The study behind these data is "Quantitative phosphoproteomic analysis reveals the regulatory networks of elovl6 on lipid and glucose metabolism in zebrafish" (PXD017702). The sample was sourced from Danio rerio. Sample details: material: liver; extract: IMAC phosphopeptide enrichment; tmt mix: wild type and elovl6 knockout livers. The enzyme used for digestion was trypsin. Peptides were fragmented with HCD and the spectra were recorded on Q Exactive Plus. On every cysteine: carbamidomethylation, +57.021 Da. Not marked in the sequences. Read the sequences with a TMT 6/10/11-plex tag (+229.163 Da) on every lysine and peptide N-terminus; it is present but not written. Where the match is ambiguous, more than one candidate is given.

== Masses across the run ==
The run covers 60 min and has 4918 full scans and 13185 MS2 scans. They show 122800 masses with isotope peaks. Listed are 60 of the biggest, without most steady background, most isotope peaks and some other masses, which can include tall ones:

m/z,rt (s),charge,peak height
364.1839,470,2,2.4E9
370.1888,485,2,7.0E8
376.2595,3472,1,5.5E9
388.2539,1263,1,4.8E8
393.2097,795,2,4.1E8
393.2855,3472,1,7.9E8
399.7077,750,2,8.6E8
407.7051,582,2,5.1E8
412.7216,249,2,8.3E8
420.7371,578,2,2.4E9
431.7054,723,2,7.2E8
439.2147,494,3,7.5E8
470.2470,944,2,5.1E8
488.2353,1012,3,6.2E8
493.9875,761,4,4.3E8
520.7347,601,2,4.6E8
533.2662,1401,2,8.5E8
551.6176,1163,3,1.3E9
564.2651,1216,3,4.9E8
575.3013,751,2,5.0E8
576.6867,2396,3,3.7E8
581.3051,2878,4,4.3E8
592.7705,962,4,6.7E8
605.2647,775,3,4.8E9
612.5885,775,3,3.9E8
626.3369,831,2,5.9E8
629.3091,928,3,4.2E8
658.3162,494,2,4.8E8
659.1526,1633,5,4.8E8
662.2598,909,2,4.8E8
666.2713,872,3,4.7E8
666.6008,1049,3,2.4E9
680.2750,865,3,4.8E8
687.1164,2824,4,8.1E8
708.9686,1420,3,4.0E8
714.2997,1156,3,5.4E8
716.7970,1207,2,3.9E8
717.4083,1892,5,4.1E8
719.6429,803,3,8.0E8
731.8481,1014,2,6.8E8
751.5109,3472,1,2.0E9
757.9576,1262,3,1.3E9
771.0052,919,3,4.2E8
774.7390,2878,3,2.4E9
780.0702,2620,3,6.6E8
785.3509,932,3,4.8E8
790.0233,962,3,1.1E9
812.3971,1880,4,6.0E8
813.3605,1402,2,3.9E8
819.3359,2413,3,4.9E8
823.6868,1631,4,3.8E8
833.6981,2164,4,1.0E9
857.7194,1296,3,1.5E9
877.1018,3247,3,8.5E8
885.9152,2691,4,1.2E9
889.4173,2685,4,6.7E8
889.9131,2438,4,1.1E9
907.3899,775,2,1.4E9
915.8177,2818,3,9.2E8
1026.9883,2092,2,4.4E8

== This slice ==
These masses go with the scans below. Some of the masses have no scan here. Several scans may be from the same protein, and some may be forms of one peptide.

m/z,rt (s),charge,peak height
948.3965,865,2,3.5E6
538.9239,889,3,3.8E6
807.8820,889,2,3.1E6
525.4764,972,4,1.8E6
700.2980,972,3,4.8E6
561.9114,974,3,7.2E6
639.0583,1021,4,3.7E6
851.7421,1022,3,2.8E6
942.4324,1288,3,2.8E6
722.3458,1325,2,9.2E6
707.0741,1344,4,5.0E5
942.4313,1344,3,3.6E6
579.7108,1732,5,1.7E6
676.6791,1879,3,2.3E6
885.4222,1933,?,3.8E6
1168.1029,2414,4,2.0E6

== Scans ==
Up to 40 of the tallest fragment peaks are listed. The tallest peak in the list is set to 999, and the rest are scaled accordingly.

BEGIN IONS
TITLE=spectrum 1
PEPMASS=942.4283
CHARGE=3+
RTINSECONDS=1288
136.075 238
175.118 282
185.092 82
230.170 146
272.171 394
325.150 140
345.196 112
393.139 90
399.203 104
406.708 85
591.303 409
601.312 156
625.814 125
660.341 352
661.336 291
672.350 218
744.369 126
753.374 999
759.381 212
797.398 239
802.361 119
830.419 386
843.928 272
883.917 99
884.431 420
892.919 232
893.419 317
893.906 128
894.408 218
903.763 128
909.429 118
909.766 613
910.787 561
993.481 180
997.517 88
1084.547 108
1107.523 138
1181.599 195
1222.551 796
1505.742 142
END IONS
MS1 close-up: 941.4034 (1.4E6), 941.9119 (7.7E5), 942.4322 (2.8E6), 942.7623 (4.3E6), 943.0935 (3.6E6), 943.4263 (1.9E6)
Call: DQQASAYNDPSAS[+79.9663]PSLSHGNSQVR
Certainty: very strong, 98%
Protein: MAP/microtubule affinity-regulating kinase 3 (mark2a, A0A8M3B4V1)
Fragment ions:
  136.08 imm Y
  175.12 y1
  185.09 internal PS
  230.17 whole tag
  345.20 b1
  393.14 internal YND
  399.20 y7 2+
  591.30 y11 2+
  601.31 b3
  625.81 y12-H3PO4 2+
  660.34 y6
  661.34 y13-H3PO4 2+
  672.35 b4
  753.37 y15-H3PO4 2+
  759.38 b5
  797.40 y7
  802.36 y15 2+
  830.42 b6
  884.43 y8
  909.77 p-H3PO4 3+
  993.48 b7
  997.52 y9
  1084.55 y10
  1107.52 b8
  1181.60 y11
  1222.55 b9
  1505.74 y15-H3PO4

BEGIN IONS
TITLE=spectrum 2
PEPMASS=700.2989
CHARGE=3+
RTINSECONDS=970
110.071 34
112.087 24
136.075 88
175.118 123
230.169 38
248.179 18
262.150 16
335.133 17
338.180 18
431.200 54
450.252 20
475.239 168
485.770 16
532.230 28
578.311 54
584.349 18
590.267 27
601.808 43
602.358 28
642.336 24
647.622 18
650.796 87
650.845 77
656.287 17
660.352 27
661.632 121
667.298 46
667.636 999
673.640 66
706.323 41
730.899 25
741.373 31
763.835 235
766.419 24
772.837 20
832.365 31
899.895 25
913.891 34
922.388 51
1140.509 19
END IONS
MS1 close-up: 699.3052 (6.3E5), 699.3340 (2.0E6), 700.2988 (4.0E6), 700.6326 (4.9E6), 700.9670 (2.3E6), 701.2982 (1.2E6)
Call: GYQYQS[+79.9663]SDRDDHYR
Certainty: strong, 90%
Alternatives: GYQYQSS[+79.9663]DRDDHYR [very weak, 10%]
Protein: Protein transport protein Sec16B isoform X1 (sec16b, A0A8M9P971)
Fragment ions, taking the likeliest candidate:
  110.07 imm H
  112.09 imm R-NH3
  136.08 imm Y
  175.12 y1
  230.17 whole tag
  338.18 y2
  431.20 y6 2+
  450.25 b2
  475.24 y3
  532.23 y8 2+
  578.31 b3
  590.27 y4
  667.64 p-H3PO4 3+
  706.32 b10-H3PO4 2+
  741.37 b4
  763.84 b11-H3PO4 2+
  832.37 b12-H3PO4 2+
  913.89 b13-H3PO4 2+
  1140.51 b8-H3PO4

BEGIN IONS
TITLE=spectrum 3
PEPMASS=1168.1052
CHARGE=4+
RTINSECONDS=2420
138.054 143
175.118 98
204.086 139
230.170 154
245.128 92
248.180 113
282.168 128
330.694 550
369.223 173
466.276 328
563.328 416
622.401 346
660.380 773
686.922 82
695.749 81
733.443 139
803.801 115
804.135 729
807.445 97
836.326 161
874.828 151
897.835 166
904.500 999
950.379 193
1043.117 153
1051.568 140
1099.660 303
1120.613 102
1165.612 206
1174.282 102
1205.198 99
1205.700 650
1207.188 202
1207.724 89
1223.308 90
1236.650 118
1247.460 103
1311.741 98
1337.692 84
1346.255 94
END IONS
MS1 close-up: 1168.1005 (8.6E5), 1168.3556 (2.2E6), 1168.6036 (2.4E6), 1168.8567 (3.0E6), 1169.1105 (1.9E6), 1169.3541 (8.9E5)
Call: SKPKDEPKEEIPDPDS[+79.9663]PTEESTANFPFPPPPPR
Certainty: moderate, 80%
Alternatives: SKPKDEPKEEIPDPDSPTEES[+79.9663]TANFPFPPPPPR [very weak, 15%]; SKPKDEPKEEIPDPDSPT[+79.9663]EESTANFPFPPPPPR [very weak, 5%]
Protein: Protein transport protein Sec16B isoform X1 (sec16b, A0A8M9P971)
Fragment ions, taking the likeliest candidate:
  175.12 y1
  230.17 whole tag
  245.13 internal FP
  282.17 y5 2+
  330.69 y6 2+
  369.22 y3
  466.28 y4
  563.33 y5
  622.40 b5 2+
  660.38 y6
  686.92 b6 2+
  695.75 b10 3+
  733.44 b11 3+
  804.14 b13 3+
  807.45 y7
  874.83 b15 3+
  904.50 y8
  1043.12 b10 2+
  1051.57 y9
  1099.66 b11 2+
  1165.61 y10
  1205.70 b13 2+
  1236.65 y11
  1311.74 b15 2+
  1337.69 y12
  1346.26 b16-H3PO4 2+

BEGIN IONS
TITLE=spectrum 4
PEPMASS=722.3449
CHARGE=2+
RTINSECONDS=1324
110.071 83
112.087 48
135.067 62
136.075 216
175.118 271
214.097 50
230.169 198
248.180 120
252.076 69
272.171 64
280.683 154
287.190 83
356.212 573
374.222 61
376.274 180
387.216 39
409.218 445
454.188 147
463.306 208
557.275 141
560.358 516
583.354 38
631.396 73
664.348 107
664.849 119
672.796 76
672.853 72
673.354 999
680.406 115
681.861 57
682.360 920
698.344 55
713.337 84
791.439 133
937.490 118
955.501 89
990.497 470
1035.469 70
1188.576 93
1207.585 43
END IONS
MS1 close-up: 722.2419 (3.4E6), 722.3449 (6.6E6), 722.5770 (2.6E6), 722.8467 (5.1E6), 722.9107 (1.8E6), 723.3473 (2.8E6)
Call: GS[+79.9663]PQQIDYAR
Certainty: strong, 90%
Protein: Far upstream element-binding protein 1 isoform X1 (fubp1, A0AB32TXQ2)
Fragment ions:
  112.09 imm R-NH3
  136.08 imm Y
  175.12 y1
  230.17 whole tag
  287.19 b1
  356.21 b2-H3PO4
  409.22 y3
  454.19 b2
  673.35 p-H3PO4 2+
  713.34 p-H2O 2+
  937.49 b7-H3PO4
  990.50 y8
  1035.47 b7

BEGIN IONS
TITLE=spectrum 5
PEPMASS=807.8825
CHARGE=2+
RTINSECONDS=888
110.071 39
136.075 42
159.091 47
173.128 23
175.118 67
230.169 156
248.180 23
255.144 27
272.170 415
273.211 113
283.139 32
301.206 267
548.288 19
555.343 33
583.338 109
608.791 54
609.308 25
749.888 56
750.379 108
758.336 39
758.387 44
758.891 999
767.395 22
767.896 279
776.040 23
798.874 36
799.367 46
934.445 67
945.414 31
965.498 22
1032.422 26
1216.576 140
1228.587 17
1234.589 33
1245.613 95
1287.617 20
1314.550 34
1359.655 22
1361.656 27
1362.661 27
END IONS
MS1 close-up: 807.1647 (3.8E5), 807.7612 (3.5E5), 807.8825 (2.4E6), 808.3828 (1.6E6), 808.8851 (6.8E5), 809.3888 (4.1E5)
Call: APGQPNNGPNS[+79.9663]PR
Certainty: very strong, 99%
Protein: MYND-type zinc finger-containing chromatin reader ZMYND8 isoform X1 (zmynd8, A0AB32U2N5)
Fragment ions:
  175.12 y1
  230.17 whole tag
  255.14 y2-NH3
  272.17 y2
  273.21 a1
  283.14 internal PGQ
  301.21 b1
  555.34 a4
  583.34 b4
  608.79 y12-H3PO4 2+
  609.31 y6-H3PO4
  758.89 p-H3PO4 2+
  798.87 p-H2O 2+
  799.37 p-NH3 2+
  934.45 y9-H3PO4
  965.50 b8
  1032.42 y9
  1216.58 y12-H3PO4
  1245.61 b11-H3PO4
  1314.55 y12

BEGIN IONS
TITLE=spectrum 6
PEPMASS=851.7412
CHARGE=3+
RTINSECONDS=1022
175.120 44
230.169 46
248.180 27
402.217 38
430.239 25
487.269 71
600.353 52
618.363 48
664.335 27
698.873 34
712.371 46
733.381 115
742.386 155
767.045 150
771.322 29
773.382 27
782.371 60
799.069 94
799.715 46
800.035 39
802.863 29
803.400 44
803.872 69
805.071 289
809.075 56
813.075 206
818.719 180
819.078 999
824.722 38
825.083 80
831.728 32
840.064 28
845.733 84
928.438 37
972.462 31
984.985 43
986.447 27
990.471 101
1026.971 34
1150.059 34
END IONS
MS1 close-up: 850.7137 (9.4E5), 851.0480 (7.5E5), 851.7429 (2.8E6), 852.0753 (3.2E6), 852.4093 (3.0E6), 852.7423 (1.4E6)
Call: SSTLPCDS[+79.9663]PSASRPSQRPASR
Certainty: moderate, 80%
Protein: Protein Daple (ccdc88c, A0A2R8QCI3), if the peptide is right
Fragment ions:
  175.12 y1
  230.17 whole tag
  430.24 y4
  487.27 b3-H2O
  600.35 b4-H2O
  618.36 b4
  698.87 y13 2+
  733.38 y14-H3PO4 2+
  782.37 y14 2+
  819.08 p-H3PO4 3+
  845.73 p-H2O 3+
  972.46 b7-H2O
  990.47 b7

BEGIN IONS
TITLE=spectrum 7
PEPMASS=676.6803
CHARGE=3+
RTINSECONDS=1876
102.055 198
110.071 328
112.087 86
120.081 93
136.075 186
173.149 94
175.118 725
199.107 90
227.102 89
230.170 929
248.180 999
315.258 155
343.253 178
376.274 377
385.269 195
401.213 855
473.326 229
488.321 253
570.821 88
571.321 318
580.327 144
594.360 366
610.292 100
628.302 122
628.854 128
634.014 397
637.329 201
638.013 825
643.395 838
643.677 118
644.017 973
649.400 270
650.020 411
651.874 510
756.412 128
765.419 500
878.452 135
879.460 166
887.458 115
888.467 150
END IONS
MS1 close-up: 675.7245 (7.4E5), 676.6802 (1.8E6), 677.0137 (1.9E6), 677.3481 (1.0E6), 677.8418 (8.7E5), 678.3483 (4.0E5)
Call: IQFKPDDGST[+79.9663]PER
Certainty: weak, 45%
Alternatives: IQFKPDDGS[+79.9663]TPER [very weak, 15%]
Protein: Far upstream element-binding protein 1 isoform X1 (fubp1, A0AB32TXQ2), if the peptide is right
Fragment ions, taking the likeliest candidate:
  102.06 imm E
  112.09 imm R-NH3
  120.08 imm F
  175.12 y1
  230.17 whole tag
  315.26 a1
  343.25 b1
  401.21 y3
  488.32 b4 2+
  594.36 b6 2+
  628.30 y6-H3PO4
  644.02 p-H3PO4 3+
  651.87 b7 2+
  765.42 b10-H3PO4 2+

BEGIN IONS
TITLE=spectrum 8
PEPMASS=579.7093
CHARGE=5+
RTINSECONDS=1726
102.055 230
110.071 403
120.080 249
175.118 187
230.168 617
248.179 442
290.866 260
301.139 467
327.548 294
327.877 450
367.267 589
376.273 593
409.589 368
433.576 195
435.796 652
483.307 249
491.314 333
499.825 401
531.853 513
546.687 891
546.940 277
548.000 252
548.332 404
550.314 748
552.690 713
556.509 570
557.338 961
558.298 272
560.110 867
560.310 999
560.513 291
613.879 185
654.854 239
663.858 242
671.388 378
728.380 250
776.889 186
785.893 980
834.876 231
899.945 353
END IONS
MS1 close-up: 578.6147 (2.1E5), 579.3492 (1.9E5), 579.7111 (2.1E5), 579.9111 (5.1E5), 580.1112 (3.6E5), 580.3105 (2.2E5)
Call: LS[+79.9663]LTRPSN[+0.9840]GSTEDIDQHKK
Certainty: moderate, 65%
Protein: Leucine-rich repeat and calponin homology domain-containing protein 1 isoform X1 (lrch1, A0A8M9QG10), if the peptide is right
Fragment ions:
  102.06 imm E
  110.07 imm H
  230.17 whole tag
  290.87 y3 3+
  367.27 y2 2+
  376.27 y1
  409.59 y6 3+
  435.80 y3 2+
  491.31 y4-NH3 2+
  499.83 y4 2+
  548.33 y5-H2O 2+
  557.34 y5 2+
  560.11 p-H3PO4 5+
  560.31 p-H3PO4 5+ M+1
  560.51 p-H3PO4 5+ M+2
  613.88 y6 2+
  663.86 b11-H3PO4 2+
  671.39 y7 2+
  728.38 b12-H3PO4 2+
  785.89 b13-H3PO4 2+
  834.88 b13 2+
  899.95 b15-H3PO4 2+

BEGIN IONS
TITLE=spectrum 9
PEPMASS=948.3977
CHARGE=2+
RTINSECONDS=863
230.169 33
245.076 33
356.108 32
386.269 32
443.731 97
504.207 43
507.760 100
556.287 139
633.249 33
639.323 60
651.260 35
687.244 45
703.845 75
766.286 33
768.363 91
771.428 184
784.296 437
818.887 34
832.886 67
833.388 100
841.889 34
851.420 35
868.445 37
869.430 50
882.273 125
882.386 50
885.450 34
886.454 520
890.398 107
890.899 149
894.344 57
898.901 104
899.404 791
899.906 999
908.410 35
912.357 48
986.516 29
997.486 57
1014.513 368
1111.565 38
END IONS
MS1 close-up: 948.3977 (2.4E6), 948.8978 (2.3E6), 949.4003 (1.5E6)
Call: RQAADDQPPS[+79.9663]EEED
Certainty: very strong, 99%
Protein: E3 ubiquitin-protein ligase RNF113A (rnf113a, Q6DRF0)
Fragment ions:
  230.17 whole tag
  245.08 y2-H2O
  386.27 b1
  507.76 b7 2+
  556.29 b8 2+
  639.32 b10-H3PO4 2+
  687.24 y6-H3PO4
  703.85 b11-H3PO4 2+
  768.36 b12-H3PO4 2+
  771.43 b5
  784.30 y7-H3PO4
  832.89 b13-H3PO4 2+
  833.39 b13-H3PO4 2+ M+1
  868.45 b6-H2O
  869.43 b6-NH3
  882.27 y7
  886.45 b6
  899.40 p-H3PO4 2+
  899.91 p-H3PO4 2+ M+1
  912.36 y8-H3PO4
  986.52 a7
  997.49 b7-NH3
  1014.51 b7
  1111.57 b8

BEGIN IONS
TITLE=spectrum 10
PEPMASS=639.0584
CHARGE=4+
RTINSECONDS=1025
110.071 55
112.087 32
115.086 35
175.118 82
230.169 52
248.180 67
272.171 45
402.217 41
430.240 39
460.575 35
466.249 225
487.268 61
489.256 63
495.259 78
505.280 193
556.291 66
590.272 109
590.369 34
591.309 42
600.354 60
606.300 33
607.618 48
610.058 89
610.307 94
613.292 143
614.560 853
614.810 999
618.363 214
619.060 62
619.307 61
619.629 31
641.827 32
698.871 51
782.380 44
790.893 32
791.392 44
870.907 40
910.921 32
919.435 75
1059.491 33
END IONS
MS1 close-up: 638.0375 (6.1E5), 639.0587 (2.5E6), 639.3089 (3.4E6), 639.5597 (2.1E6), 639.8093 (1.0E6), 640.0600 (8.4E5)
Call: SSTLPCDS[+79.9663]PSASRPSQRPASR
Certainty: strong, 85%
Protein: Protein Daple (ccdc88c, A0A2R8QCI3)
Fragment ions:
  112.09 imm R-NH3
  175.12 y1
  230.17 whole tag
  430.24 y4
  466.25 y13 3+
  487.27 b3-H2O
  505.28 b3
  590.37 a4
  600.35 b4-H2O
  614.56 p-H3PO4 4+
  614.81 p-H3PO4 4+ M+1
  618.36 b4
  641.83 y12-NH3 2+
  698.87 y13 2+
  790.89 y15-H3PO4 2+
  791.39 y15-H3PO4 2+ M+1
  870.91 y16-H3PO4 2+
  919.44 y17-H3PO4 2+
  1059.49 b8-H3PO4

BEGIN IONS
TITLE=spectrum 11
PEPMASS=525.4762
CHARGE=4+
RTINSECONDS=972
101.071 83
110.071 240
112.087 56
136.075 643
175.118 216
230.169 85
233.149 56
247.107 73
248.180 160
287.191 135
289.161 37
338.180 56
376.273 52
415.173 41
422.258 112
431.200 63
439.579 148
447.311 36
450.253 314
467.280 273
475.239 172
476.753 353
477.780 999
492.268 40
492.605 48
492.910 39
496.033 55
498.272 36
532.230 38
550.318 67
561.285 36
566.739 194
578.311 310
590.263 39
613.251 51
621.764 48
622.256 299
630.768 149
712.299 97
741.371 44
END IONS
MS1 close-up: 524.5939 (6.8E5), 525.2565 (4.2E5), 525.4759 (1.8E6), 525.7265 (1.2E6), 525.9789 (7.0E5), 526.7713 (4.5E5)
The same neutral mass as scan 2, in a different charge state and at about the same time. Recurring here: scan 2's b3, b4, y1, y2, y3, y4, y6 2+ and y8 2+.
Call: GYQYQS[+79.9663]SDRDDHYR
Certainty: strong, 85%
Alternatives: GYQYQSS[+79.9663]DRDDHYR [very weak, 10%]
Protein: Protein transport protein Sec16B isoform X1 (sec16b, A0A8M9P971)
Fragment ions, taking the likeliest candidate:
  101.07 imm Q
  110.07 imm H
  112.09 imm R-NH3
  136.08 imm Y
  175.12 y1
  230.17 whole tag
  287.19 b1
  338.18 y2
  422.26 a2
  431.20 y6 2+
  450.25 b2
  475.24 y3
  532.23 y8 2+
  550.32 a3
  561.29 b3-NH3
  566.74 y9-H3PO4 2+
  578.31 b3
  590.26 y4
  630.77 y10-H3PO4 2+
  712.30 y11-H3PO4 2+
  741.37 b4

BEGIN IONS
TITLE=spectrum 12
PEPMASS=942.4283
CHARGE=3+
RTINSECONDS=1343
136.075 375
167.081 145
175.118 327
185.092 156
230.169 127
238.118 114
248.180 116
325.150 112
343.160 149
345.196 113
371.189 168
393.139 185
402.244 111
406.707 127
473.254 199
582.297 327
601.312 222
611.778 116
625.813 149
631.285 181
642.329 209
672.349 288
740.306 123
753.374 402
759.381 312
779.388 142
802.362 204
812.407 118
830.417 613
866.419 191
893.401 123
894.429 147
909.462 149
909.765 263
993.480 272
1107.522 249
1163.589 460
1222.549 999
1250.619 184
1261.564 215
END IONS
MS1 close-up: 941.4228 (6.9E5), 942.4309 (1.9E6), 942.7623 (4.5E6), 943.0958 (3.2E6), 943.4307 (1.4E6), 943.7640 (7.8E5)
The same precursor as scan 1. A modification may sit on another residue here, which would move the fragments between the two sites. Shared peaks include that scan's b4, b5, b6, b7, b8, b9, y1 and y15 2+.
Call: DQQASAYNDPSASPSLSHGNS[+79.9663]QVR
Certainty: very strong, 99%
Protein: MAP/microtubule affinity-regulating kinase 3 (mark2a, A0A8M3B4V1)
Fragment ions:
  136.08 imm Y
  167.08 internal PS-H2O
  175.12 y1
  185.09 internal PS
  230.17 whole tag
  343.16 internal PSAS
  345.20 b1
  393.14 internal YND
  402.24 y3
  473.25 b2
  582.30 y11-H3PO4 2+
  601.31 b3
  625.81 y12-H3PO4 2+
  631.29 y11 2+
  642.33 y6-H3PO4
  672.35 b4
  740.31 y6
  753.37 y15-H3PO4 2+
  759.38 b5
  779.39 y7-H3PO4
  802.36 y15 2+
  812.41 b6-H2O
  830.42 b6
  866.42 y8-H3PO4
  909.77 p-H3PO4 3+
  993.48 b7
  1107.52 b8
  1163.59 y11-H3PO4
  1222.55 b9
  1250.62 y12-H3PO4
  1261.56 y11

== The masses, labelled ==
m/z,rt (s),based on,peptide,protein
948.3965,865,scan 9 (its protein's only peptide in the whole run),RQAADDQPPS[+79.9663]EEED,rnf113a (rests on one peptide)
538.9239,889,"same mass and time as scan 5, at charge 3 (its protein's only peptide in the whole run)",APGQPNNGPNS[+79.9663]PR,zmynd8 (rests on one peptide)
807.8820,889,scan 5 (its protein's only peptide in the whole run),APGQPNNGPNS[+79.9663]PR,zmynd8 (rests on one peptide)
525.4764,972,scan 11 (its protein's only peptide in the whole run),GYQYQS[+79.9663]SDRDDHYR (site uncertain),sec16b (rests on one peptide)
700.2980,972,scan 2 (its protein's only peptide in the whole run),GYQYQS[+79.9663]SDRDDHYR (site uncertain),sec16b (rests on one peptide)
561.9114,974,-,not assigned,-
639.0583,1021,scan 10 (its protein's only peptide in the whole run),SSTLPCDS[+79.9663]PSASRPSQRPASR,ccdc88c (rests on one peptide)
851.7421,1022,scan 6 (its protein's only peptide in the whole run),SSTLPCDS[+79.9663]PSASRPSQRPASR (uncertain),"ccdc88c, if the peptide is right (rests on one peptide)"
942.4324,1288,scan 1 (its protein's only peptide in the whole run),DQQASAYNDPSAS[+79.9663]PSLSHGNSQVR,mark2a (rests on one peptide)
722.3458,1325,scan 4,GS[+79.9663]PQQIDYAR,fubp1
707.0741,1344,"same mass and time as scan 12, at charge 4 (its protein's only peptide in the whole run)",DQQASAYNDPSASPSLSHGNS[+79.9663]QVR,mark2a (rests on one peptide)
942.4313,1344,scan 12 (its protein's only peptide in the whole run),DQQASAYNDPSASPSLSHGNS[+79.9663]QVR,mark2a (rests on one peptide)
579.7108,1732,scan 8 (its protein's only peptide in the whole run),LS[+79.9663]LTRPSN[+0.9840]GSTEDIDQHKK (uncertain),"lrch1, if the peptide is right (rests on one peptide)"
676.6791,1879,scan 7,IQFKPDDGST[+79.9663]PER (only a guess),"fubp1, if the peptide is right"
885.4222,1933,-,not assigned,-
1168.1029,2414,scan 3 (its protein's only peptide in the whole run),SKPKDEPKEEIPDPDS[+79.9663]PTEESTANFPFPPPPPR (site uncertain),sec16b (rests on one peptide)

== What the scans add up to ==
- Scans 2, 3 and 11: 2 peptides of Protein transport protein Sec16B isoform X1 (sec16b, A0A8M9P971). These scans cover residues 13-26 and 872-904 of its 935 residues.